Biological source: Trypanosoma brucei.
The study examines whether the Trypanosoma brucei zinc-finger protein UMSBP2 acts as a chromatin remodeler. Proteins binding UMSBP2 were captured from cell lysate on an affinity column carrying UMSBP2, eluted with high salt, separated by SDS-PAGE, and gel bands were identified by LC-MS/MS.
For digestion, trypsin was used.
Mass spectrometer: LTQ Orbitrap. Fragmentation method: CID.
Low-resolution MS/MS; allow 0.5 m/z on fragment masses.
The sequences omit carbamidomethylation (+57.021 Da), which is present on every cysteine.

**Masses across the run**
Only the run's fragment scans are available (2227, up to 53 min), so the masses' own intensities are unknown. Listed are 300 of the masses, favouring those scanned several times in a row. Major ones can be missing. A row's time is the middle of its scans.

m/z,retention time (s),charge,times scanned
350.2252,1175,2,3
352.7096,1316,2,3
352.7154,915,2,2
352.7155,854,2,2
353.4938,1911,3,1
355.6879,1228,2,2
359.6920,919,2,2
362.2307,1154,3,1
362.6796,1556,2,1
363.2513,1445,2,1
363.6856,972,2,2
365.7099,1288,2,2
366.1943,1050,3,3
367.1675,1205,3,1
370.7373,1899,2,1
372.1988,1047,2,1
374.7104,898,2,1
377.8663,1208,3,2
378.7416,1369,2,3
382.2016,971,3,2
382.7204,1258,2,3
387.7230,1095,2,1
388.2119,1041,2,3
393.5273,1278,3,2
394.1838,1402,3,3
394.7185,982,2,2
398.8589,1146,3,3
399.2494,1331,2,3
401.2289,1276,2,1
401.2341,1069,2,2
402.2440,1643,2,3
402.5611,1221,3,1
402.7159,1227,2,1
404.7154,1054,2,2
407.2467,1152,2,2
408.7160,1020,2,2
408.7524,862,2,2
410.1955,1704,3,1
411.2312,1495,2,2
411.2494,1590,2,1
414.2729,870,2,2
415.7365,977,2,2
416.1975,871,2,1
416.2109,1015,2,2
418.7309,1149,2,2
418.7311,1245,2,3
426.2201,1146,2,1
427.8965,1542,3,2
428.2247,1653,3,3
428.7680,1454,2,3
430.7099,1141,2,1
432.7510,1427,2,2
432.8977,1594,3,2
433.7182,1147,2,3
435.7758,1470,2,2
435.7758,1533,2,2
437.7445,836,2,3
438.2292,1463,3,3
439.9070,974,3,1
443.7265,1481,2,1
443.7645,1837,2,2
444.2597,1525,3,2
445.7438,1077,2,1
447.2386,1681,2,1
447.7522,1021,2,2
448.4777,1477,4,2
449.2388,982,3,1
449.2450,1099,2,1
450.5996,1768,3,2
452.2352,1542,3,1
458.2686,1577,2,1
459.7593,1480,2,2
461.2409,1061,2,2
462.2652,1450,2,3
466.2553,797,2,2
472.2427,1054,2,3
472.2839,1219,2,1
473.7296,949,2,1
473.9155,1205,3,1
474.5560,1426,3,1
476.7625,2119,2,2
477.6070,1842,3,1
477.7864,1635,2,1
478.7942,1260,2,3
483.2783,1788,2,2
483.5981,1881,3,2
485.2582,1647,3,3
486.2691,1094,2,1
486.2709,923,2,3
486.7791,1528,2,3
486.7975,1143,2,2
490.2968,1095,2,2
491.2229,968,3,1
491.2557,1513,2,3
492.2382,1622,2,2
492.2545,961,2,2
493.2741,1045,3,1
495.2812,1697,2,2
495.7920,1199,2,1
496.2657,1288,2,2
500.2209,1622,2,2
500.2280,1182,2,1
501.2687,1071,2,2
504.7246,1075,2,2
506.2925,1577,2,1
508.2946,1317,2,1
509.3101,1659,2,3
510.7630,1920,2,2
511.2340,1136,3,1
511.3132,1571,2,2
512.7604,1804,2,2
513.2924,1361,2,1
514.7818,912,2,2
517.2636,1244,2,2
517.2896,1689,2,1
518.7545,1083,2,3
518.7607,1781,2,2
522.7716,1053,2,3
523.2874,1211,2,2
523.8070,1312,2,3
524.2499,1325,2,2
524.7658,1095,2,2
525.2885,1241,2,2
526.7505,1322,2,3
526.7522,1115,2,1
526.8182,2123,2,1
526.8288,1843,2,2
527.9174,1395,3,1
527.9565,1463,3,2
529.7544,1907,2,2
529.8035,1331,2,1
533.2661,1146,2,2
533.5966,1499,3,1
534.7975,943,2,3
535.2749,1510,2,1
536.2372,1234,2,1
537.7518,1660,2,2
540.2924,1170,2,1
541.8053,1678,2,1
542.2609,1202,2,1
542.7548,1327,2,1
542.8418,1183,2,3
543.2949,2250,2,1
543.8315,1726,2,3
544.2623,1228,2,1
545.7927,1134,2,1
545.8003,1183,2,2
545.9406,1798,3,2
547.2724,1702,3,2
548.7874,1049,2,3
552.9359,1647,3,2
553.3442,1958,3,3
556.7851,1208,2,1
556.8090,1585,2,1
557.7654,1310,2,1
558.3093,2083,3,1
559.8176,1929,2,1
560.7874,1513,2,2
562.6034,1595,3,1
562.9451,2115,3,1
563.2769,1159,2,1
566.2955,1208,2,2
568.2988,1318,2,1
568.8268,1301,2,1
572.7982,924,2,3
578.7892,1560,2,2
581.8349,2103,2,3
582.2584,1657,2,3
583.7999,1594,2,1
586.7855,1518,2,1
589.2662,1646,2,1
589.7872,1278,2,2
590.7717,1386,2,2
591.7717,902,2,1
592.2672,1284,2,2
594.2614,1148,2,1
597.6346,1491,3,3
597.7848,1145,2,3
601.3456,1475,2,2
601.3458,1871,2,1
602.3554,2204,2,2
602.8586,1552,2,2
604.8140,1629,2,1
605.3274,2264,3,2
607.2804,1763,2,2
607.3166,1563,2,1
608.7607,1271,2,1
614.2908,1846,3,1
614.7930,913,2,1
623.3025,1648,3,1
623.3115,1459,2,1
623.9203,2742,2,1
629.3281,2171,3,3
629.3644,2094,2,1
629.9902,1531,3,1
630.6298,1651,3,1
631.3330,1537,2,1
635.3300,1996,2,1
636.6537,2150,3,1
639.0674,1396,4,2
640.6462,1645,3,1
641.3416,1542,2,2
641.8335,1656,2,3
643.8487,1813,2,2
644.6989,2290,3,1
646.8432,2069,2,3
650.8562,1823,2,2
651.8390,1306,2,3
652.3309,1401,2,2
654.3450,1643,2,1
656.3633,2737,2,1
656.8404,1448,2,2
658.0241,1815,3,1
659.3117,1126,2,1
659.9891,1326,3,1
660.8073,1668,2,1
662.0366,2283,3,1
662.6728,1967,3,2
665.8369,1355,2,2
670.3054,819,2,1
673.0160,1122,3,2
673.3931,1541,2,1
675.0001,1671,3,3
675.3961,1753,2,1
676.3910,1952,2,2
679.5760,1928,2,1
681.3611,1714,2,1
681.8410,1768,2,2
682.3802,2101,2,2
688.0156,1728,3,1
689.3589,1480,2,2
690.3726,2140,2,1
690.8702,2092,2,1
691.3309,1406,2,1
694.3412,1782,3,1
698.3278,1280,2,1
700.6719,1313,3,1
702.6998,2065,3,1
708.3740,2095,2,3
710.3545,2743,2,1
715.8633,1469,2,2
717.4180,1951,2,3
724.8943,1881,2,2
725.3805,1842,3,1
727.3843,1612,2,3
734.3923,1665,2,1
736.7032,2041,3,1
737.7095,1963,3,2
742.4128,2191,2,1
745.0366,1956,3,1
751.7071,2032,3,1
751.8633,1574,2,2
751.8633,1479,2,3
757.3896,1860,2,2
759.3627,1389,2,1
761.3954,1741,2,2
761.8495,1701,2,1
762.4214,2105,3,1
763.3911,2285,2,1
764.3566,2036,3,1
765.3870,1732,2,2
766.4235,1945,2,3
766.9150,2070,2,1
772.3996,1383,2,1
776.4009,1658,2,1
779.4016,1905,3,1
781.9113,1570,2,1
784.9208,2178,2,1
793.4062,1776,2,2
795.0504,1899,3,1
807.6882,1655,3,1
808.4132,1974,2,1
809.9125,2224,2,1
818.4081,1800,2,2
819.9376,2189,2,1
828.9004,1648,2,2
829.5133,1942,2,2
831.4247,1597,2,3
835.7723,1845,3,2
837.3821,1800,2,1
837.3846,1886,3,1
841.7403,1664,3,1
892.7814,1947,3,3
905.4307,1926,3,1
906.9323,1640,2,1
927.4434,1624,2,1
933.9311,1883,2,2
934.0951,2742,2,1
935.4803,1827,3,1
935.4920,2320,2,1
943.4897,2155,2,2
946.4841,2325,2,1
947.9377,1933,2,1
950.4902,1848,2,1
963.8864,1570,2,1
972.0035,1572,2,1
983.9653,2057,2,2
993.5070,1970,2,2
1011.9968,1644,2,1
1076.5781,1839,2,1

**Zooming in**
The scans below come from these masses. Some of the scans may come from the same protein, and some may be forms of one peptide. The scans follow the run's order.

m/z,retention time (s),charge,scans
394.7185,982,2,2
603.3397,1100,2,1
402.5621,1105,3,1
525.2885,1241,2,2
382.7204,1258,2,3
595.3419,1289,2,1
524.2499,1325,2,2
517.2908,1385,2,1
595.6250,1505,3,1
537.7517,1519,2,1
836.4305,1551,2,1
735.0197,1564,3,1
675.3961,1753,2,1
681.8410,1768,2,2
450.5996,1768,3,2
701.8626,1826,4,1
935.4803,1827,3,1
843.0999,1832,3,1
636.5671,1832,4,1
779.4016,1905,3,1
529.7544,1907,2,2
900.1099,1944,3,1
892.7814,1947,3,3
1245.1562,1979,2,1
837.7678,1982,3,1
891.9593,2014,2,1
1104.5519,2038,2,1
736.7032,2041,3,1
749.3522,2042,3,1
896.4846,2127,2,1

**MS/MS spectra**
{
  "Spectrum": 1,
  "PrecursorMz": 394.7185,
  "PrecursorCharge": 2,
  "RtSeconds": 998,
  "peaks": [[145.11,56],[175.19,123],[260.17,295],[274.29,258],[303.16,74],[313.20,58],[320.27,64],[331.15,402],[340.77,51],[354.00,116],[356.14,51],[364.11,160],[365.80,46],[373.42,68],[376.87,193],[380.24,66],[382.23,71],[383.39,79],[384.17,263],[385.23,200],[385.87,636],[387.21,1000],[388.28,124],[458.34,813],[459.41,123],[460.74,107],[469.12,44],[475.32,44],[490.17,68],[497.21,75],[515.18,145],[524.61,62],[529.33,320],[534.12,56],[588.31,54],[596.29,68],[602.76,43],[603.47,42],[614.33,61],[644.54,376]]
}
Top hit: SGDAAIVR
Conf.: 0.99
Runners-up: none
Protein: Elongation factor 1-alpha 1 (TEF1, P86934)
Ions assigned: 145.11: b2; 175.19: y1; 260.17: b3; 274.29: y2; 303.16: a4; 313.20: b4-H2O; 331.15: b4; 384.17: b5-H2O; 385.87: parent-H2O 2+; 387.21: y3; 388.28: y3 isotope; 458.34: y4; 459.41: y4 isotope; 497.21: b6-H2O; 515.18: b6; 529.33: y5; 596.29: b7-H2O; 614.33: b7; 644.54: y6

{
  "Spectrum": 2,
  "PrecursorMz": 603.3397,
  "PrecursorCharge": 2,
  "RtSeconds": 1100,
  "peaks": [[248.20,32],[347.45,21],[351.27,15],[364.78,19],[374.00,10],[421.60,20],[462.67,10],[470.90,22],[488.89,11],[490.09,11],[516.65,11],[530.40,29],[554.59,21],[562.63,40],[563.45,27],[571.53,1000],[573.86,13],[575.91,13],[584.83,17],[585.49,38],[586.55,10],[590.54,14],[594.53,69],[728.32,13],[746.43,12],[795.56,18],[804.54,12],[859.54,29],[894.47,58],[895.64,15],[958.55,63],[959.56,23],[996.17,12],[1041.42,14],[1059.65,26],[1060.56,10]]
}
Top hit: RM[Oxidation]LNNTLVTK
Conf.: 0.90
Runners-up: none
Protein: Succinate--CoA ligase [ADP-forming] subunit beta, mitochondrial (Tb10.6k15.3250, Q38AM2)
Ions assigned: 248.20: y2; 347.45: y3; 530.40: b9 2+; 594.53: parent-H2O 2+; 746.43: b6; 859.54: b7; 958.55: b8; 959.56: b8 isotope; 1059.65: b9; 1060.56: b9 isotope

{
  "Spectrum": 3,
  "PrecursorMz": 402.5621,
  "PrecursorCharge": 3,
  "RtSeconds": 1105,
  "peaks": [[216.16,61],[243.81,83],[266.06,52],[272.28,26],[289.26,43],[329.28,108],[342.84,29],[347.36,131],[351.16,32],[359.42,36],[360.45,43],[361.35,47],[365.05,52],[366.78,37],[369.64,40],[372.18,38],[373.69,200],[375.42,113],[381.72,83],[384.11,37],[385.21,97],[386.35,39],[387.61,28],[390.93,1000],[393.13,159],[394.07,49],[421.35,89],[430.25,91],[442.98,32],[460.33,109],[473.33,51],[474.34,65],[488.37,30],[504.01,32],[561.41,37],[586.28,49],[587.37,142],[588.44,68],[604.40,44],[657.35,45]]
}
Top hit: RM[Oxidation]LNNTLVTK
Conf.: 0.90
Runners-up: none
Protein: Succinate--CoA ligase [ADP-forming] subunit beta, mitochondrial (Tb10.6k15.3250, Q38AM2)
Ions assigned: 329.28: y3-H2O or y6-H2O 2+; 347.36: y3; 373.69: b6 2+; 421.35: b7-H2O 2+; 430.25: b7 2+; 460.33: y4; 561.41: y5

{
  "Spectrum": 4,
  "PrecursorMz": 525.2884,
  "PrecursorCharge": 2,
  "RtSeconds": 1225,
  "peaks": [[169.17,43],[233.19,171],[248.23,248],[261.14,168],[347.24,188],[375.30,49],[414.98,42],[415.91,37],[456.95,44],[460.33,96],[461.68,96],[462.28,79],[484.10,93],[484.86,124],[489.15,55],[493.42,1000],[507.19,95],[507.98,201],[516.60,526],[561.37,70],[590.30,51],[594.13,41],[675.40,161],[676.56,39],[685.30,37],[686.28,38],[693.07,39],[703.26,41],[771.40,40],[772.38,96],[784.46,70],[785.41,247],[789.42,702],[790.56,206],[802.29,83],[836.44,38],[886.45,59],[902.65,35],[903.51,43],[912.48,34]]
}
Against scan 3, the neutral mass is about 156.10 Da lighter. Recurring here: that scan's y3, y4 and y5.
Top hit: M[Oxidation]LNNTLVTK
Conf.: 0.99
Runners-up: none
Protein: Succinate--CoA ligase [ADP-forming] subunit beta, mitochondrial (Tb10.6k15.3250, Q38AM2)
Ions assigned: 233.19: a2; 248.23: y2; 261.14: b2; 347.24: y3; 375.30: b3; 460.33: y4; 489.15: b4; 516.60: parent-H2O 2+; 561.37: y5; 590.30: b5; 675.40: y6; 676.56: y6 isotope; 685.30: b6-H2O; 686.28: b6-NH3; 703.26: b6; 771.40: y7-H2O; 772.38: y7-NH3; 784.46: b7-H2O; 785.41: b7-NH3; 789.42: y7; 790.56: y7 isotope; 802.29: b7; 886.45: b8-NH3; 902.65: y8; 903.51: b8

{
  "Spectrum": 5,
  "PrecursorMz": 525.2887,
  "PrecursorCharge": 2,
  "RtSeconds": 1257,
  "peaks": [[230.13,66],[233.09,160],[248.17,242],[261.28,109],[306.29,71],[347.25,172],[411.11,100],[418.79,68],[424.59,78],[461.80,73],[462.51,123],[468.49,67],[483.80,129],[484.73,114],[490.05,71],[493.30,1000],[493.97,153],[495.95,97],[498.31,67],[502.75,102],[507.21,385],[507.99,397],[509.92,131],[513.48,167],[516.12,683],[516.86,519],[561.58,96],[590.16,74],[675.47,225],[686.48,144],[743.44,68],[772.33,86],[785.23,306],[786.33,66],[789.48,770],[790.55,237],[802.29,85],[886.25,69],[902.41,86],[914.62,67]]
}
The same precursor as scan 4. The peaks in common include that scan's b2, b5, y2, y6 and y7.
Top hit: M[Oxidation]LNNTLVTK
Conf.: 0.99
Runners-up: none
Protein: Succinate--CoA ligase [ADP-forming] subunit beta, mitochondrial (Tb10.6k15.3250, Q38AM2)
Ions assigned: 230.13: y2-H2O; 233.09: a2; 248.17: y2; 261.28: b2; 347.25: y3 or a3; 516.12: parent-H2O 2+; 590.16: b5; 675.47: y6; 789.48: y7; 790.55: y7 isotope

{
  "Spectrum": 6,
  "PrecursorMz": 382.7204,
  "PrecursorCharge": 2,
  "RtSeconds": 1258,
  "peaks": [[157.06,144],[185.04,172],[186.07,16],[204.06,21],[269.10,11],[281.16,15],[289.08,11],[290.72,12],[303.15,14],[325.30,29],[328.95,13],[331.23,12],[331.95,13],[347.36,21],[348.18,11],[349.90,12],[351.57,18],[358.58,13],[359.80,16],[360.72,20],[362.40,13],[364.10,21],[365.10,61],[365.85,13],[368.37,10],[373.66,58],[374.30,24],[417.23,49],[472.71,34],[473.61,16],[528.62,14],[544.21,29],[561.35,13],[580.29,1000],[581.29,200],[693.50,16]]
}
Top hit: ALYNVGK
Conf.: 0.99
Runners-up: none
Protein: Succinate--CoA ligase [ADP-forming] subunit beta, mitochondrial (Tb10.6k15.3250, Q38AM2)
Ions assigned: 157.06: a2; 185.04: b2; 204.06: y2; 347.36: y6 2+; 373.66: parent-H2O 2+; 417.23: y4; 544.21: b5-NH3; 580.29: y5; 581.29: y5 isotope

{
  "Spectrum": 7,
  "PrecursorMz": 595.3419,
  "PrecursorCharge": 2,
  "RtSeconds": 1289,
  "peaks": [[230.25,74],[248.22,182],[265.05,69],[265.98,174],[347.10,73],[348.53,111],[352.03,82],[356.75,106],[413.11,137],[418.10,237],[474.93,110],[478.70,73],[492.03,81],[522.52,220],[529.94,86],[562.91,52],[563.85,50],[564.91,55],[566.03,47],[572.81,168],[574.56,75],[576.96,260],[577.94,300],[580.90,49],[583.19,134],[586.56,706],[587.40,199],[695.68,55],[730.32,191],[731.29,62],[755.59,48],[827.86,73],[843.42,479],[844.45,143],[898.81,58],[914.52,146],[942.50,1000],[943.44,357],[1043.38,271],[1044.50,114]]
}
Against scan 2, the neutral mass is about 16.00 Da lighter. Shared peaks include scan 2's y2 and y3. Moved by the same mass, divided by the ion's charge: that scan's b6 to 730.32, b7 to 843.42, b8 to 942.50, b9 2+ to 522.52.
Top hit: RMLNNTLVTK
Conf.: 0.90
Runners-up: none
Protein: Succinate--CoA ligase [ADP-forming] subunit beta, mitochondrial (Tb10.6k15.3250, Q38AM2)
Ions assigned: 230.25: y2-H2O; 248.22: y2; 347.10: y3; 522.52: b9 2+; 586.56: parent-H2O 2+; 730.32: b6; 731.29: b6 isotope; 843.42: b7; 844.45: b7 isotope; 914.52: a8; 942.50: b8; 943.44: b8 isotope

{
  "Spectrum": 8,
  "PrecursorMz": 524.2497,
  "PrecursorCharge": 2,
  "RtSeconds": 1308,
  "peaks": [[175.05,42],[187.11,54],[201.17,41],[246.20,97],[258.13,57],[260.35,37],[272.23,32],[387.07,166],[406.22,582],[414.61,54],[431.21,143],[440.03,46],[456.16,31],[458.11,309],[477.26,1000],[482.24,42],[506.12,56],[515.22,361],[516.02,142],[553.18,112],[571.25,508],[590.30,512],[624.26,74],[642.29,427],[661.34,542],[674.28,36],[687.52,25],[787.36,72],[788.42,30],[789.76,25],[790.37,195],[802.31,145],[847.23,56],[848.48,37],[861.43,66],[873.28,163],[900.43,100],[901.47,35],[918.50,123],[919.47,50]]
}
Top hit: DAAEALACAR
Conf.: 0.99
Runners-up: none
Protein: Succinate--CoA ligase [ADP-forming] subunit beta, mitochondrial (Tb10.6k15.3250, Q38AM2)
Ions assigned: 175.05: y1; 187.11: b2; 246.20: y2; 258.13: b3; 387.07: b4; 406.22: y3; 431.21: y8 2+; 458.11: b5; 477.26: y4; 515.22: parent-H2O 2+; 553.18: b6-H2O; 571.25: b6; 590.30: y5; 624.26: b7-H2O; 642.29: b7; 661.34: y6; 790.37: y7; 802.31: b8; 861.43: y8; 873.28: b9

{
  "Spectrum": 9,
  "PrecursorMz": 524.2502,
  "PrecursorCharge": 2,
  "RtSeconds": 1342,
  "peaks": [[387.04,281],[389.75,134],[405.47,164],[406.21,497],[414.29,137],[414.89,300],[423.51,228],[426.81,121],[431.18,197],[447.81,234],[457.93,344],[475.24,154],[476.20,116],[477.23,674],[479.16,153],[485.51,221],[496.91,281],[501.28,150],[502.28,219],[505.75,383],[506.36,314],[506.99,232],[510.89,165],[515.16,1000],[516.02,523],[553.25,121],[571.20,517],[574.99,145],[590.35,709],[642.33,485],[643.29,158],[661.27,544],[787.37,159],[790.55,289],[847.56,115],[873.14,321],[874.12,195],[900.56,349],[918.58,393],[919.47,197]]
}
Same precursor as scan 8. Shared peaks include scan 8's b6, b7, y3, y4, y5, y6, y7 and y8 2+.
Top hit: DAAEALACAR
Conf.: 0.99
Runners-up: none
Protein: Succinate--CoA ligase [ADP-forming] subunit beta, mitochondrial (Tb10.6k15.3250, Q38AM2)
Ions assigned: 387.04: b4; 406.21: y3; 431.18: y8 2+; 477.23: y4; 515.16: parent-H2O 2+; 553.25: b6-H2O; 571.20: b6; 590.35: y5; 642.33: b7; 643.29: b7 isotope; 661.27: y6; 790.55: y7

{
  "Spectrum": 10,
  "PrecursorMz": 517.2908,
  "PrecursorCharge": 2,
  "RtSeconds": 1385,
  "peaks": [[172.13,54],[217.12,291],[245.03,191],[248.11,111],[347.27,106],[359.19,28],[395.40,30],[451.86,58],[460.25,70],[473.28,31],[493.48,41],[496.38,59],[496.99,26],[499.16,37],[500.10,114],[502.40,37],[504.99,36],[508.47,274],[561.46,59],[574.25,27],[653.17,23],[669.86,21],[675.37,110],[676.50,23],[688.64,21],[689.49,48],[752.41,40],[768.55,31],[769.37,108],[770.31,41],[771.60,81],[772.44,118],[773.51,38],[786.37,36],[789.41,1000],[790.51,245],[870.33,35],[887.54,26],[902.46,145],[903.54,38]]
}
Compared with scan 4, this peptide measures about 16.00 Da lighter. Shared peaks include that scan's y2, y3, y4, y5, y6, y7 and y8. Shifted by that mass: scan 4's b2 to 245.03, b3 to 359.19, b4 to 473.28, b5 to 574.25, b7 to 786.37.
Top hit: MLNNTLVTK
Conf.: 0.99
Runners-up: none
Protein: Succinate--CoA ligase [ADP-forming] subunit beta, mitochondrial (Tb10.6k15.3250, Q38AM2)
Ions assigned: 217.12: a2; 245.03: b2; 248.11: y2; 347.27: y3; 359.19: b3; 451.86: y8 2+; 460.25: y4; 473.28: b4; 508.47: parent-H2O 2+; 561.46: y5; 574.25: b5; 675.37: y6; 676.50: y6 isotope; 769.37: b7-NH3; 770.31: b7-NH3 isotope; 772.44: y7-NH3; 773.51: y7-NH3 isotope; 786.37: b7; 789.41: y7; 790.51: y7 isotope; 870.33: b8-NH3; 887.54: b8; 902.46: y8; 903.54: y8 isotope

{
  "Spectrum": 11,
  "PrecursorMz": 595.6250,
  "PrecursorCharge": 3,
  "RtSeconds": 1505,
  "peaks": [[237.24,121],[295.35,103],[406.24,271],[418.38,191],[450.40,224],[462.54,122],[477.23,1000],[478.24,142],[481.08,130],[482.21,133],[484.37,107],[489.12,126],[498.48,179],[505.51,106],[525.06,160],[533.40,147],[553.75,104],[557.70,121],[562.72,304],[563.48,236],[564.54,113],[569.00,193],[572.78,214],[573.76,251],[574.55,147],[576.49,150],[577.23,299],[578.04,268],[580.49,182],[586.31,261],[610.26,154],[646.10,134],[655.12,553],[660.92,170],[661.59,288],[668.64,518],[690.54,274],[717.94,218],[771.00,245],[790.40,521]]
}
Relative to scan 9, this peptide measures about 737.37 Da heavier. Recurring here: that scan's y3, y4 and y7.
Top hit: GGVHVCKDAAEALACAR
Conf.: 0.99
Runners-up: none
Protein: Succinate--CoA ligase [ADP-forming] subunit beta, mitochondrial (Tb10.6k15.3250, Q38AM2)
Ions assigned: 406.24: y3; 418.38: b8-H2O 2+; 450.40: b5; 477.23: y4; 478.24: y4 isotope; 498.48: b10 2+; 562.72: b11 2+; 610.26: b6; 655.12: b13 2+; 668.64: y12 2+; 690.54: b14 2+; 717.94: y13 2+; 790.40: y7

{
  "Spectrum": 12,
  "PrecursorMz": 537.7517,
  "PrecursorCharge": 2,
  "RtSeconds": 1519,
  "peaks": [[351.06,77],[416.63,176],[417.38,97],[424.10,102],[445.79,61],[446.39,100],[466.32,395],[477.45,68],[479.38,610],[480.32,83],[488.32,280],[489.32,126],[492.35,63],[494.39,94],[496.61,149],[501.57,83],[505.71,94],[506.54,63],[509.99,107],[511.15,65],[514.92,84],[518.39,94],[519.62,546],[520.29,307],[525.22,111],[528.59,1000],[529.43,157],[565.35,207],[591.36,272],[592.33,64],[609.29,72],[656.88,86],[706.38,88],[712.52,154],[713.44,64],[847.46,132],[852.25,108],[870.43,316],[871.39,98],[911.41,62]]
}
Top hit: GM[Oxidation]GTFVDGFK
Conf.: 0.99
Runners-up: none
Protein: Succinate--CoA ligase [ADP-forming] subunit beta, mitochondrial (Tb10.6k15.3250, Q38AM2)
Ions assigned: 466.32: y4; 492.35: b5-H2O; 528.59: parent-H2O 2+; 565.35: y5; 591.36: b6-H2O; 609.29: b6; 706.38: b7-H2O; 712.52: y6; 713.44: y6 isotope; 870.43: y8; 871.39: y8 isotope; 911.41: b9-NH3

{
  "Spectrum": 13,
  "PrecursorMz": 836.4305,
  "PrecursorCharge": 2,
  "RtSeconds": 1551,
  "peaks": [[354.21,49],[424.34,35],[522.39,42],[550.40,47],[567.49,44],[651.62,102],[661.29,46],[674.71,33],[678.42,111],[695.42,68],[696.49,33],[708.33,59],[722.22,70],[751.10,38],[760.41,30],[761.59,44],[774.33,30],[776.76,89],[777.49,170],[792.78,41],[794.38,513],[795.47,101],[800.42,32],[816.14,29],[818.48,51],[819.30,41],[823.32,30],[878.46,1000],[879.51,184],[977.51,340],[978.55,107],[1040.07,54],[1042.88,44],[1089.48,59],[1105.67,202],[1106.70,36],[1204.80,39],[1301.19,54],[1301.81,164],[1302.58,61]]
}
Top hit: GGAANPVQVPSEQVYR
Conf.: 0.90
Runners-up: none
Protein: C3H1-type domain-containing protein (Tb11.01.8270, Q381D1)
Ions assigned: 354.21: b5-NH3; 550.40: b7-NH3; 567.49: b7; 651.62: y11 2+; 678.42: b8-NH3; 695.42: b8; 696.49: b8 isotope; 708.33: y12 2+; 777.49: b9-NH3; 794.38: b9; 795.47: b9 isotope; 878.46: y7; 879.51: y7 isotope; 977.51: y8; 1089.48: b12-H2O; 1105.67: y9; 1106.70: y9 isotope; 1204.80: y10; 1301.81: y11

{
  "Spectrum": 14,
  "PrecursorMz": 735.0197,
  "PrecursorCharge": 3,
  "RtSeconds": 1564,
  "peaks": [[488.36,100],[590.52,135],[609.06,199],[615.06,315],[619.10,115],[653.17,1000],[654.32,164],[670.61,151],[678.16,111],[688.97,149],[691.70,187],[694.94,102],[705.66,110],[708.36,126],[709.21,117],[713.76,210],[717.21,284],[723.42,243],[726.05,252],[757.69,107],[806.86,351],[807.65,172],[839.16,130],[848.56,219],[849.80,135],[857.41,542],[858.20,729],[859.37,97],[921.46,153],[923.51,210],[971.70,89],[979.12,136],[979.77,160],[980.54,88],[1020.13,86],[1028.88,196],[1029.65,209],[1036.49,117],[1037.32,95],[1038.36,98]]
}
Top hit: MDDKTVNYGQERYDEIVK
Conf.: 0.99
Runners-up: none
Protein: Elongation factor 1-alpha 1 (TEF1, P86934)
Ions assigned: 488.36: y4; 590.52: y9 2+; 615.06: y15 3+; 619.10: y10 2+; 653.17: y16 3+; 757.69: y12 2+; 806.86: y13 2+; 857.41: y14 2+; 921.46: y15 2+; 979.12: y16 2+; 1020.13: b17-H2O 2+; 1028.88: b17 2+; 1036.49: y17 2+

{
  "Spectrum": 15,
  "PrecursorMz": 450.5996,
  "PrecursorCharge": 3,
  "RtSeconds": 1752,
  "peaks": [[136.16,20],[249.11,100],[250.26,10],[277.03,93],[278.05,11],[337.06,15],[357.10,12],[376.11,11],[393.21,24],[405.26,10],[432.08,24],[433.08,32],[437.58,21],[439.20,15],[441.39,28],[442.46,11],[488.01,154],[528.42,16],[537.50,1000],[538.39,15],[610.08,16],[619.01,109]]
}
Top hit: LYVTEAISGIKR
Conf.: 0.90
Runners-up: none
Protein: Succinate--CoA ligase [ADP-forming] subunit beta, mitochondrial (Tb10.6k15.3250, Q38AM2)
Ions assigned: 136.16: immonium Y; 249.11: a2 or y7 3+; 277.03: b2; 437.58: y8 2+; 488.01: y9 2+; 537.50: y10 2+; 619.01: y11 2+

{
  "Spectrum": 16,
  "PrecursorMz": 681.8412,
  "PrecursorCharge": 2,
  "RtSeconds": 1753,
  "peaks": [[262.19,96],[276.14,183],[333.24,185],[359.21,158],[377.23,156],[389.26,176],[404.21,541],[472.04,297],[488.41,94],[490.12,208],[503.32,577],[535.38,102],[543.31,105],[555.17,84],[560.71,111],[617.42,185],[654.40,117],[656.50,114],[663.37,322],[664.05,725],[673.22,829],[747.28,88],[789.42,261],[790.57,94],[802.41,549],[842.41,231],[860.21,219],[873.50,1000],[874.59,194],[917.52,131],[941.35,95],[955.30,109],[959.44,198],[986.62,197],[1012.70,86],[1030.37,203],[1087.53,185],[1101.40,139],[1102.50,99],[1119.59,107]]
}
Top hit: CDTIAEGIVAASR
Conf.: 0.99
Runners-up: none
Protein: Succinate--CoA ligase [ADP-forming] subunit beta, mitochondrial (Tb10.6k15.3250, Q38AM2)
Ions assigned: 262.19: y2; 276.14: b2; 333.24: y3; 359.21: b3-H2O; 377.23: b3; 404.21: y4; 472.04: b4-H2O; 490.12: b4; 503.32: y5; 543.31: b5-H2O; 747.28: b7; 802.41: y8; 842.41: b8-H2O; 860.21: b8; 873.50: y9; 874.59: y9 isotope; 941.35: b9-H2O; 959.44: b9; 986.62: y10; 1030.37: b10; 1087.53: y11; 1101.40: b11; 1102.50: b11 isotope

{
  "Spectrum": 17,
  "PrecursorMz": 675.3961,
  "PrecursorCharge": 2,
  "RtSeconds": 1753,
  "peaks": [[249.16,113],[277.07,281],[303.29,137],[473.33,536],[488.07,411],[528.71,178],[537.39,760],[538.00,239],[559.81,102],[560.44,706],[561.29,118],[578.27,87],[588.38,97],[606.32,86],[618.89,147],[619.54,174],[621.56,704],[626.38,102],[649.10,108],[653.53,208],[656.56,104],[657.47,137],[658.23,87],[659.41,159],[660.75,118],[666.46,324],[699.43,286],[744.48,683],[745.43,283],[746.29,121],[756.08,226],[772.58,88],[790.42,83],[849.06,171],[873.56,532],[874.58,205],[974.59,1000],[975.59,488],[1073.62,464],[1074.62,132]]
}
Same neutral mass as scan 15, at another charge and at about the same time. Recurring here: that scan's b2, y9 2+, y10 2+ and y11 2+.
Top hit: LYVTEAISGIKR
Conf.: 0.99
Runners-up: none
Protein: Succinate--CoA ligase [ADP-forming] subunit beta, mitochondrial (Tb10.6k15.3250, Q38AM2)
Ions assigned: 249.16: a2; 277.07: b2; 303.29: y2; 473.33: y4; 488.07: y9 2+; 537.39: y10 2+; 560.44: y5; 561.29: y5 isotope; 578.27: a5; 588.38: b5-H2O or b11 2+; 606.32: b5; 618.89: y11 2+; 659.41: b6-H2O; 666.46: parent-H2O 2+; 744.48: y7; 745.43: y7 isotope; 790.42: b7; 873.56: y8; 874.58: y8 isotope; 974.59: y9; 975.59: y9 isotope; 1073.62: y10; 1074.62: y10 isotope

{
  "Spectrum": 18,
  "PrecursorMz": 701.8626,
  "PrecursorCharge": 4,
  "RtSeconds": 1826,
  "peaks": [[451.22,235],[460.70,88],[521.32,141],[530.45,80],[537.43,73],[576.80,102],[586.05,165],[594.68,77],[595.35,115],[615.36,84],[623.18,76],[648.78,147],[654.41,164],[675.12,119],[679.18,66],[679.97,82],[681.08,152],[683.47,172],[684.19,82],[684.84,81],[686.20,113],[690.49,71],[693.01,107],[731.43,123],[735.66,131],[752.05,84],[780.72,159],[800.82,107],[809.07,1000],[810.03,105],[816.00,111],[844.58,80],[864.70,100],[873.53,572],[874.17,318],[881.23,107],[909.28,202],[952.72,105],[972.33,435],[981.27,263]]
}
Top hit: KTASPVFIGSAEGGM[Oxidation]GIEELAQKQPDK
Conf.: 0.90
Runners-up: none
Protein: Succinate--CoA ligase [ADP-forming] subunit beta, mitochondrial (Tb10.6k15.3250, Q38AM2)
Ions assigned: 451.22: b9 2+; 530.45: b11 2+; 594.68: b12 2+; 615.36: y5; 623.18: b13 2+; 731.43: b7; 752.05: y13 2+; 780.72: y14 2+; 809.07: y15 2+; 844.58: b8; 873.53: y16 2+; 909.28: y17 2+; 952.72: y18 2+; 981.27: y19 2+

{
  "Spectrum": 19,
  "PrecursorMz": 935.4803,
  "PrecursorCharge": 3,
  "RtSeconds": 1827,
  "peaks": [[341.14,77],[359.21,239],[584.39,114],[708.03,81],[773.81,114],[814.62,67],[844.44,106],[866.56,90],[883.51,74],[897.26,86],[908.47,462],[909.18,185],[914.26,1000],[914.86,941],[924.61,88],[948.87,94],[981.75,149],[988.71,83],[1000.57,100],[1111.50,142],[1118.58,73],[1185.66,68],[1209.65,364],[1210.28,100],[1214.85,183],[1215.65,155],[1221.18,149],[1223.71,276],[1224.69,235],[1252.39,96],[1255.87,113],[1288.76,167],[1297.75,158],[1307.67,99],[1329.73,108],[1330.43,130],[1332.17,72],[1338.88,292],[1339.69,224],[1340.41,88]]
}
Top hit: KTASPVFIGSAEGGM[Oxidation]GIEELAQKQPDK
Conf.: 0.90
Runners-up: none
Protein: Succinate--CoA ligase [ADP-forming] subunit beta, mitochondrial (Tb10.6k15.3250, Q38AM2)
Ions assigned: 341.14: y3-H2O; 359.21: y3; 584.39: b6; 773.81: b23 3+; 814.62: y7; 844.44: b8; 883.51: b9-H2O; 908.47: y17 2+; 988.71: b10; 1111.50: y21 2+; 1185.66: y10; 1214.85: b24-H2O 2+; 1223.71: b24 2+; 1329.73: b26 2+ or y26-H2O 2+; 1338.88: y26 2+

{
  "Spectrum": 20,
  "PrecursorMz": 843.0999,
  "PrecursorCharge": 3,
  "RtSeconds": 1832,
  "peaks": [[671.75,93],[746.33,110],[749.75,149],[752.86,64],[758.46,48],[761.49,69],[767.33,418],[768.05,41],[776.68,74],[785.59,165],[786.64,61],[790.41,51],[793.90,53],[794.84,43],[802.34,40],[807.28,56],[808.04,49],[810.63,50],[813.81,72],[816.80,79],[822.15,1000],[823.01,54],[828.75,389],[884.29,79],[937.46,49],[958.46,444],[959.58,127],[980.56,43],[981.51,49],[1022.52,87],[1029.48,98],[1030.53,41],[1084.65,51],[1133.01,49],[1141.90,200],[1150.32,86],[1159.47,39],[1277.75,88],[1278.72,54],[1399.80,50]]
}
Top hit: VETGVM[Oxidation]KPGDVVTFAPANVTTEVK and a sodium ion in place of a proton (+21.982 Da), position not fixed by the fragments
Conf.: 0.40
Runners-up: none
Protein: Elongation factor 1-alpha 1 (TEF1, P86934), if the peptide is right
Ions assigned: 749.75: b14 2+; 761.49: b7; 767.33: y22 3+; 785.59: b15 2+; 790.41: y7; 884.29: y17 2+; 958.46: y9; 959.58: y9 isotope; 1029.48: y10; 1030.53: y10 isotope; 1141.90: b22 2+; 1150.32: y22 2+; 1277.75: y12; 1278.72: y12 isotope

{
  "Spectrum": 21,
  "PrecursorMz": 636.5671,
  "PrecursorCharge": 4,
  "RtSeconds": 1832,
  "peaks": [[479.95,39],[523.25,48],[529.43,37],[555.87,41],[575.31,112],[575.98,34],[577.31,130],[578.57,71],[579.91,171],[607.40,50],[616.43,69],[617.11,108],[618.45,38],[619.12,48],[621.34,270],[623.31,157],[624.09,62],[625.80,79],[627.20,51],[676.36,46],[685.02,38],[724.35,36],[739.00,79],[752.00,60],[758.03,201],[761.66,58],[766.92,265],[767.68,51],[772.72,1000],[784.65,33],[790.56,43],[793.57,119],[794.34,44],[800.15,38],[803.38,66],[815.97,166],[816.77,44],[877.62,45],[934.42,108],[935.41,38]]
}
Top hit: VETGVM[Oxidation]KPGDVVTFAPANVTTEVK with a calcium ion in place of two protons (+37.947 Da) (unlocalised)
Conf.: 0.35
Runners-up: none
Protein: Elongation factor 1-alpha 1 (TEF1, P86934), if the peptide is right
Ions assigned: 577.31: y5; 676.36: y6; 758.03: b14 2+; 772.72: y22 3+; 790.56: y7; 793.57: b15 2+; 934.42: b18 2+

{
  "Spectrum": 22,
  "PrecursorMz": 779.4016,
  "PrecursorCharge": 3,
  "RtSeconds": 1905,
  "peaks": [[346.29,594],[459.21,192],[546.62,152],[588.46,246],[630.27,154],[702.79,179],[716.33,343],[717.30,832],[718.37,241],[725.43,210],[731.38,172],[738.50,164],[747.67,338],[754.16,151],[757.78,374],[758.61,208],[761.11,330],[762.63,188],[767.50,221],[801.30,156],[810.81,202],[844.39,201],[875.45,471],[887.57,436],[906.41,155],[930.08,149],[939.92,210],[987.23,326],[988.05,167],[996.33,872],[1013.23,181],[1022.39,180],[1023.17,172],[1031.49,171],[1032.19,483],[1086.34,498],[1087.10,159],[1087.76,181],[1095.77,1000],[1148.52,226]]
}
Compared with scan 19, the neutral mass is about 468.24 Da lighter. Shared peaks include that scan's b8. Moved by the same mass: scan 19's y7 to 346.29 (y3 here), y10 to 717.30 (y6 here).
Top hit: KTASPVFIGSAEGGM[Oxidation]GIEELAQK
Conf.: 0.99
Runners-up: none
Protein: Succinate--CoA ligase [ADP-forming] subunit beta, mitochondrial (Tb10.6k15.3250, Q38AM2)
Ions assigned: 346.29: y3; 459.21: y4; 588.46: y5; 630.27: y12-H2O 2+; 716.33: b15-H2O 2+; 717.30: y6; 725.43: b15 2+; 731.38: b7; 754.16: b16 2+; 810.81: b17 2+; 844.39: b8; 887.57: y8; 939.92: b19 2+; 987.23: b20-H2O 2+; 996.33: b20 2+; 1031.49: b21 2+; 1095.77: b22 2+; 1148.52: y11

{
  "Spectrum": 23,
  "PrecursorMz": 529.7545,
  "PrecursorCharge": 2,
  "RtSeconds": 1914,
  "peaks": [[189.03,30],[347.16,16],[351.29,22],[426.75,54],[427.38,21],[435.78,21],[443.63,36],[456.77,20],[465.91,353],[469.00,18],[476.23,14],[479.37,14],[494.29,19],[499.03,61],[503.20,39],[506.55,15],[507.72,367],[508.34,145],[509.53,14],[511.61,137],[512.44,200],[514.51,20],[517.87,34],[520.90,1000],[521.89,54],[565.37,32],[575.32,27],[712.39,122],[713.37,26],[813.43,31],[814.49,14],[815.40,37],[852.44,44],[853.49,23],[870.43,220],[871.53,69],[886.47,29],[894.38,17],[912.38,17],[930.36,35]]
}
Top hit: GMGTFVDGFK
Conf.: 0.99
Runners-up: none
Protein: Succinate--CoA ligase [ADP-forming] subunit beta, mitochondrial (Tb10.6k15.3250, Q38AM2)
Ions assigned: 189.03: b2; 347.16: b4; 351.29: y3; 426.75: y8-H2O 2+; 435.78: y8 2+; 476.23: b5-H2O; 494.29: b5; 520.90: parent-H2O 2+; 575.32: b6-H2O; 712.39: y6; 713.37: y6 isotope; 813.43: y7; 814.49: y7 isotope; 852.44: y8-H2O; 870.43: y8; 871.53: y8 isotope; 894.38: b9-H2O; 912.38: b9

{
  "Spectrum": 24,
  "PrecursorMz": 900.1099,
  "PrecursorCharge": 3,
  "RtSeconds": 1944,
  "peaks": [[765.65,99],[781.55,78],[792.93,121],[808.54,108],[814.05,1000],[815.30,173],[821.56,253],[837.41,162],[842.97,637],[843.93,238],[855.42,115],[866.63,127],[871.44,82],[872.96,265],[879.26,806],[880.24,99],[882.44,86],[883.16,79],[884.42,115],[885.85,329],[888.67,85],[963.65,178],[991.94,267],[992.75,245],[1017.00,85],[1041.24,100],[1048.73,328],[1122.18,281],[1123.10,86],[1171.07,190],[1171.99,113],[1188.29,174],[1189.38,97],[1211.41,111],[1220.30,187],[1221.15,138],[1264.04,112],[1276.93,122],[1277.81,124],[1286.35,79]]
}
Top hit: no peptide assigned

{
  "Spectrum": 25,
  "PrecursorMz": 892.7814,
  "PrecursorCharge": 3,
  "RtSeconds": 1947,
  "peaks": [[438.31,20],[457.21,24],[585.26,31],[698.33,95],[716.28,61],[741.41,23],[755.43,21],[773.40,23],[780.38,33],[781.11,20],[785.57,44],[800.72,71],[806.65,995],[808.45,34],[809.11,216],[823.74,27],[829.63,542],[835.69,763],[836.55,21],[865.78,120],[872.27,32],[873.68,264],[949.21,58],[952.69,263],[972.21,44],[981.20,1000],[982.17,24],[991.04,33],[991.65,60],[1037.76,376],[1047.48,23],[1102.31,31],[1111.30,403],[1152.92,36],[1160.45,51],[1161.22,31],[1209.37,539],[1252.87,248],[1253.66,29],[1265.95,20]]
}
Against scan 18, the neutral mass is about 128.10 Da lighter. Recurring here: scan 18's y14 2+, y15 2+, y16 2+, y18 2+ and y19 2+. Moved by the same mass: that scan's b8 to 716.28 (b7 here).
Top hit: TASPVFIGSAEGGM[Oxidation]GIEELAQKQPDK
Conf.: 0.90
Runners-up: none
Protein: Succinate--CoA ligase [ADP-forming] subunit beta, mitochondrial (Tb10.6k15.3250, Q38AM2)
Ions assigned: 585.26: b6-H2O; 698.33: b7-H2O; 716.28: b7; 755.43: b8-H2O; 773.40: b8; 780.38: y14 2+; 806.65: y23 3+; 809.11: y15 2+; 835.69: y24 3+; 873.68: y16 2+; 952.69: y18 2+; 981.20: y19 2+; 1037.76: y20 2+; 1111.30: y21 2+; 1160.45: y22 2+; 1209.37: y23 2+; 1252.87: y24 2+

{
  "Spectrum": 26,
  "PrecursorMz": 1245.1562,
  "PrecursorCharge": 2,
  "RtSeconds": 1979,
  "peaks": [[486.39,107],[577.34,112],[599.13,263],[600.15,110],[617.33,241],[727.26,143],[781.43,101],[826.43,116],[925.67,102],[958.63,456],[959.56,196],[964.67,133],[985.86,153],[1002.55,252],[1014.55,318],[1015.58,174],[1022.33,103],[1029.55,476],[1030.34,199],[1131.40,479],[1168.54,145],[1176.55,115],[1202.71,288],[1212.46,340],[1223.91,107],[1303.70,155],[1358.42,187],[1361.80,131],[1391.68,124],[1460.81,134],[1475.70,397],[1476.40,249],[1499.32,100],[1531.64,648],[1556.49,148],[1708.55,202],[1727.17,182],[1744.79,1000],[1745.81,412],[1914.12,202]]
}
Top hit: VETGVMKPGDVVTFAPANVTTEVK
Conf.: 0.90
Runners-up: none
Protein: Elongation factor 1-alpha 1 (TEF1, P86934)
Ions assigned: 486.39: b5; 577.34: y5; 599.13: b6-H2O; 600.15: b6-H2O isotope; 617.33: b6; 727.26: b7-H2O; 958.63: y9; 959.56: y9 isotope; 1002.55: y19 2+; 1014.55: b10; 1015.58: b10 isotope; 1029.55: y10; 1131.40: y22 2+; 1176.55: y11; 1212.46: b12; 1460.81: b14; 1475.70: y14; 1531.64: b15; 1744.79: y17; 1745.81: y17 isotope

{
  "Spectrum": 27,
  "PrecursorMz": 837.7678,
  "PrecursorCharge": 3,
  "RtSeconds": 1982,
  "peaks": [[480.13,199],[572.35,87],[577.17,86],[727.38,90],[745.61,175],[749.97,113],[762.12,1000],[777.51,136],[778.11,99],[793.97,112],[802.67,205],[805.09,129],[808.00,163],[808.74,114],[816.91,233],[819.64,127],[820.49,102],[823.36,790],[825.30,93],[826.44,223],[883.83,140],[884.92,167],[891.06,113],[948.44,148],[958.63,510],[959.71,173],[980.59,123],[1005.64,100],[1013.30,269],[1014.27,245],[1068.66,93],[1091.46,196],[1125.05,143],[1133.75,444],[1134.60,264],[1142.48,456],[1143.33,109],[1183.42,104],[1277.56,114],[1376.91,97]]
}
Compared with scan 26, the neutral mass is about 21.98 Da heavier. Recurring here: that scan's y5 and y9. Shifted by that mass, divided by the ion's charge: that scan's y22 2+ to 1142.48.
Top hit: VETGVMKPGDVVTFAPANVTTEVK and a sodium ion in place of a proton (+21.982 Da), position not fixed by the fragments
Conf.: 0.90
Runners-up: none
Protein: Elongation factor 1-alpha 1 (TEF1, P86934)
Ions assigned: 480.13: y9 2+; 577.17: y5; 727.38: b7-H2O; 745.61: b7; 762.12: y22 3+; 777.51: b15 2+; 805.09: y23 3+; 948.44: y18 2+; 958.63: y9; 959.71: y9 isotope; 1091.46: y21 2+; 1133.75: b22 2+; 1142.48: y22 2+; 1183.42: b23 2+; 1277.56: y12; 1376.91: y13

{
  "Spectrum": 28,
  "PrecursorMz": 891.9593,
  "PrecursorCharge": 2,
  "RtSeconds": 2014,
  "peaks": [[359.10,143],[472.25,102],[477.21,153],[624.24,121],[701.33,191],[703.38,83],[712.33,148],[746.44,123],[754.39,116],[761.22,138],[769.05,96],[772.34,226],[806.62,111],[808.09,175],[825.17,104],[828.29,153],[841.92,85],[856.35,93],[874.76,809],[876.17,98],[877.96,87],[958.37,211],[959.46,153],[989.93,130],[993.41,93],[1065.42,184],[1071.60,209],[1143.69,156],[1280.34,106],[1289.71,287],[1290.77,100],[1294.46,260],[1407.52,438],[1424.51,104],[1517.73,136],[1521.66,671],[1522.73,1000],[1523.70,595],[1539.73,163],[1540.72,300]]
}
Top hit: QHDIFALADATQIDPK
Conf.: 0.99
Runners-up: none
Protein: Succinate--CoA ligase [ADP-forming] subunit beta, mitochondrial (Tb10.6k15.3250, Q38AM2)
Ions assigned: 359.10: y3; 472.25: y4; 477.21: b4-NH3; 624.24: b5-NH3; 701.33: y6; 712.33: b6; 754.39: y7-H2O; 772.34: y7; 958.37: y9; 959.46: y9 isotope; 993.41: b9-H2O; 1065.42: b10-NH3; 1071.60: y10; 1289.71: y12; 1290.77: y12 isotope; 1294.46: b12-NH3; 1517.73: y14; 1521.66: b14-H2O; 1522.73: b14-NH3; 1523.70: b14-NH3 isotope; 1539.73: b14

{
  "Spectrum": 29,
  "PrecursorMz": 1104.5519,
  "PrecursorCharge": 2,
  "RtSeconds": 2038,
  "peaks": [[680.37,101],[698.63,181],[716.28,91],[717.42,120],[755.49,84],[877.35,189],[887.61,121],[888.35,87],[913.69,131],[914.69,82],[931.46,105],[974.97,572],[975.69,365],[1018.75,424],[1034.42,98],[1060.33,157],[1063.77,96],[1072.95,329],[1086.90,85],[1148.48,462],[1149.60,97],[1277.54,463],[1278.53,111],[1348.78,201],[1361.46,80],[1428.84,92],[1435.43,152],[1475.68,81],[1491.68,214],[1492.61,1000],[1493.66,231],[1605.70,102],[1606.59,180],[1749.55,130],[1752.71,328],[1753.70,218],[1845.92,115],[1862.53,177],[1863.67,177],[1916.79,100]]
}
Compared with scan 22, this peptide measures about 128.09 Da lighter. Shared peaks include scan 22's y6, y8 and y11. Shifted by that mass: that scan's b8 to 716.28 (b7 here).
Top hit: TASPVFIGSAEGGM[Oxidation]GIEELAQK
Conf.: 0.99
Runners-up: none
Protein: Succinate--CoA ligase [ADP-forming] subunit beta, mitochondrial (Tb10.6k15.3250, Q38AM2)
Ions assigned: 716.28: b7; 717.42: y6; 755.49: b8-H2O; 877.35: y17 2+; 887.61: y8; 931.46: b10; 974.97: y19 2+; 1018.75: y20 2+; 1034.42: y9; 1060.33: b11; 1148.48: y11; 1149.60: y11 isotope; 1277.54: y12; 1278.53: y12 isotope; 1348.78: y13; 1361.46: b15-NH3; 1435.43: y14; 1475.68: y15-NH3; 1491.68: b16; 1492.61: y15; 1493.66: y15 isotope; 1605.70: y16; 1749.55: b18; 1752.71: y17; 1753.70: y17 isotope

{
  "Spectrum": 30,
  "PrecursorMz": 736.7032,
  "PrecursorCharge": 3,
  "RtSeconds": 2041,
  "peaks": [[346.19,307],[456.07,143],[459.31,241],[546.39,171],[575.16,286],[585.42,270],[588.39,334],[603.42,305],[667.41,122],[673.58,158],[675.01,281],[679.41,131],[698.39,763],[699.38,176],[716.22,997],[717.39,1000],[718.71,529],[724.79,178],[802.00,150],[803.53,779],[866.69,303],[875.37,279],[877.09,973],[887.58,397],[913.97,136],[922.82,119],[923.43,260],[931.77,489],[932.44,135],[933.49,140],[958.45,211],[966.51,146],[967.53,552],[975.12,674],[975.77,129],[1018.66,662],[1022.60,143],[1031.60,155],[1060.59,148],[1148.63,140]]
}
The same neutral mass as scan 29, at another charge and at about the same time. Recurring here: scan 29's b7, b11, y6, y8, y11, y17 2+, y19 2+ and y20 2+.
Top hit: TASPVFIGSAEGGM[Oxidation]GIEELAQK
Conf.: 0.99
Runners-up: none
Protein: Succinate--CoA ligase [ADP-forming] subunit beta, mitochondrial (Tb10.6k15.3250, Q38AM2)
Ions assigned: 346.19: y3; 459.31: y4; 546.39: y10 2+; 575.16: y11 2+; 585.42: b6-H2O; 588.39: y5; 603.42: b6; 675.01: y13 2+; 698.39: b7-H2O; 699.38: b7-H2O isotope; 716.22: b7; 717.39: y6; 718.71: y14 2+; 802.00: b17-H2O 2+; 803.53: y16 2+; 866.69: b18-H2O 2+; 875.37: b18 2+; 877.09: y17 2+; 887.58: y8; 932.44: b19 2+; 958.45: b20-H2O 2+; 967.53: b20 2+; 975.12: y19 2+; 1018.66: y20 2+; 1022.60: b21-H2O 2+; 1031.60: b21 2+; 1060.59: b11; 1148.63: y11

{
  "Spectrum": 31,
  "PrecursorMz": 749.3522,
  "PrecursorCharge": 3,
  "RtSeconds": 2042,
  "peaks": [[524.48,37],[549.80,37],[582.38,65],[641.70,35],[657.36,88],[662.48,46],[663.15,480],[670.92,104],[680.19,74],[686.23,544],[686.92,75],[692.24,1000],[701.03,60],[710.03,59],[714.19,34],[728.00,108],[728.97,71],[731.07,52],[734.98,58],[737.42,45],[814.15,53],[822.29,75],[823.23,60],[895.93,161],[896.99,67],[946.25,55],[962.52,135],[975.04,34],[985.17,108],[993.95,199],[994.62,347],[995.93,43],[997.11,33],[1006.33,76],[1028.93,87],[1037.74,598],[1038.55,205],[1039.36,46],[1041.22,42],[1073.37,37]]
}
Top hit: TASPVFIGSAEGGM[Oxidation]GIEELAQK with a calcium ion in place of two protons (+37.947 Da); the site is not settled
Conf.: 0.40
Runners-up: none
Protein: Succinate--CoA ligase [ADP-forming] subunit beta, mitochondrial (Tb10.6k15.3250, Q38AM2), if the peptide is right
Ions assigned: 822.29: y16 2+; 895.93: y17 2+; 985.17: y19-H2O 2+; 993.95: y19 2+; 1028.93: y20-NH3 2+ or y20-H2O 2+; 1037.74: y20 2+

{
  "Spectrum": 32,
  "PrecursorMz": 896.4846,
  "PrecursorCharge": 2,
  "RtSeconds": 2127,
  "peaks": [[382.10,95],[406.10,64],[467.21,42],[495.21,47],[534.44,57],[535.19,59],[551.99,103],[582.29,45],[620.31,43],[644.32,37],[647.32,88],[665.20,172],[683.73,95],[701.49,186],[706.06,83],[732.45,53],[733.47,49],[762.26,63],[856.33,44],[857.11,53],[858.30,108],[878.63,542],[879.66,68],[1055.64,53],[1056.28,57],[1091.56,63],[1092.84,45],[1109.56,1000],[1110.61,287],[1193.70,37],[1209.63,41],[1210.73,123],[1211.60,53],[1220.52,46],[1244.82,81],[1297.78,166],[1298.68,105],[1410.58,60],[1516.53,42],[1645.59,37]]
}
Top hit: FYALSTPLPTPITNEK
Conf.: 0.90
Runners-up: none
Protein: Calreticulin (Tb08.10K10.160, Q57YU3)
Ions assigned: 382.10: b3; 467.21: a4; 495.21: b4; 582.29: b5; 665.20: b6-H2O; 701.49: y6; 706.06: y13 2+; 732.45: y14-H2O 2+; 762.26: b7-H2O; 1109.56: y10; 1110.61: y10 isotope; 1193.70: y11-NH3; 1210.73: y11; 1211.60: y11 isotope; 1297.78: y12; 1298.68: y12 isotope

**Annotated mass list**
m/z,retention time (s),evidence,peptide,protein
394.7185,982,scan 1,SGDAAIVR,TEF1
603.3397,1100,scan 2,RM[Oxidation]LNNTLVTK,"Succinate--CoA ligase [ADP-forming] subunit beta, mitochondrial (Q38AM2)"
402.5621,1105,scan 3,RM[Oxidation]LNNTLVTK,"Succinate--CoA ligase [ADP-forming] subunit beta, mitochondrial (Q38AM2)"
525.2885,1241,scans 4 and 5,M[Oxidation]LNNTLVTK,"Succinate--CoA ligase [ADP-forming] subunit beta, mitochondrial (Q38AM2)"
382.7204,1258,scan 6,ALYNVGK,"Succinate--CoA ligase [ADP-forming] subunit beta, mitochondrial (Q38AM2)"
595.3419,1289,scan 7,RMLNNTLVTK,"Succinate--CoA ligase [ADP-forming] subunit beta, mitochondrial (Q38AM2)"
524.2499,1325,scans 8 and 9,DAAEALACAR,"Succinate--CoA ligase [ADP-forming] subunit beta, mitochondrial (Q38AM2)"
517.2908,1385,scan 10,MLNNTLVTK,"Succinate--CoA ligase [ADP-forming] subunit beta, mitochondrial (Q38AM2)"
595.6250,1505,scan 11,GGVHVCKDAAEALACAR,"Succinate--CoA ligase [ADP-forming] subunit beta, mitochondrial (Q38AM2)"
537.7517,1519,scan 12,GM[Oxidation]GTFVDGFK,"Succinate--CoA ligase [ADP-forming] subunit beta, mitochondrial (Q38AM2)"
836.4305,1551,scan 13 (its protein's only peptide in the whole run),GGAANPVQVPSEQVYR,C3H1-type domain-containing protein (Q381D1) (rests on one peptide)
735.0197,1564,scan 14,MDDKTVNYGQERYDEIVK,TEF1
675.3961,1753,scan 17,LYVTEAISGIKR,"Succinate--CoA ligase [ADP-forming] subunit beta, mitochondrial (Q38AM2)"
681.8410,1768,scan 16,CDTIAEGIVAASR,"Succinate--CoA ligase [ADP-forming] subunit beta, mitochondrial (Q38AM2)"
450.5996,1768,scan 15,LYVTEAISGIKR,"Succinate--CoA ligase [ADP-forming] subunit beta, mitochondrial (Q38AM2)"
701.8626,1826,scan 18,KTASPVFIGSAEGGM[Oxidation]GIEELAQKQPDK,"Succinate--CoA ligase [ADP-forming] subunit beta, mitochondrial (Q38AM2)"
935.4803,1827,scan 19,KTASPVFIGSAEGGM[Oxidation]GIEELAQKQPDK,"Succinate--CoA ligase [ADP-forming] subunit beta, mitochondrial (Q38AM2)"
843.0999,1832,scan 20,"VETGVM[Oxidation]KPGDVVTFAPANVTTEVK, carrying a sodium ion in place of a proton (+21.982 Da) at an undetermined site (only a guess)","TEF1, if the peptide is right"
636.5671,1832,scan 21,VETGVM[Oxidation]KPGDVVTFAPANVTTEVK with a calcium ion in place of two protons (+37.947 Da); the site is not settled (only a guess),"TEF1, if the peptide is right"
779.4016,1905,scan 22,KTASPVFIGSAEGGM[Oxidation]GIEELAQK,"Succinate--CoA ligase [ADP-forming] subunit beta, mitochondrial (Q38AM2)"
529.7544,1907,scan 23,GMGTFVDGFK,"Succinate--CoA ligase [ADP-forming] subunit beta, mitochondrial (Q38AM2)"
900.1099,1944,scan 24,unknown,-
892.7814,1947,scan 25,TASPVFIGSAEGGM[Oxidation]GIEELAQKQPDK,"Succinate--CoA ligase [ADP-forming] subunit beta, mitochondrial (Q38AM2)"
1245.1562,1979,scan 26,VETGVMKPGDVVTFAPANVTTEVK,TEF1
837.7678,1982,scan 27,VETGVMKPGDVVTFAPANVTTEVK with a sodium ion in place of a proton (+21.982 Da); the site is not settled,TEF1
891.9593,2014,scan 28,QHDIFALADATQIDPK,"Succinate--CoA ligase [ADP-forming] subunit beta, mitochondrial (Q38AM2)"
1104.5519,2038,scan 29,TASPVFIGSAEGGM[Oxidation]GIEELAQK,"Succinate--CoA ligase [ADP-forming] subunit beta, mitochondrial (Q38AM2)"
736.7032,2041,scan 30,TASPVFIGSAEGGM[Oxidation]GIEELAQK,"Succinate--CoA ligase [ADP-forming] subunit beta, mitochondrial (Q38AM2)"
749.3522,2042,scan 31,TASPVFIGSAEGGM[Oxidation]GIEELAQK + a calcium ion in place of two protons (+37.947 Da) (site open) (only a guess),"Succinate--CoA ligase [ADP-forming] subunit beta, mitochondrial (Q38AM2), if the peptide is right"
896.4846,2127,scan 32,FYALSTPLPTPITNEK,Tb08.10K10.160

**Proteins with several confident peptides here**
- Scans 1, 14, 26 and 27: 3 peptides of Elongation factor 1-alpha 1 (TEF1, P86934). These scans cover residues 155-172, 255-278 and 384-391 of its 449 residues. Scans 20 and 21 may belong here too.
- Scans 2, 3, 4, 5, 6, 7, 8, 9, 10, 11, 12, 15, 16, 17, 18, 19, 22, 23, 25, 28, 29 and 30: 13 peptides of Succinate--CoA ligase [ADP-forming] subunit beta, mitochondrial (Tb10.6k15.3250, Q38AM2). These scans cover residues 163-199, 211-222, 233-259, 299-305, 342-357 and 441-453 of its 506 residues. Scan 31 may belong here too.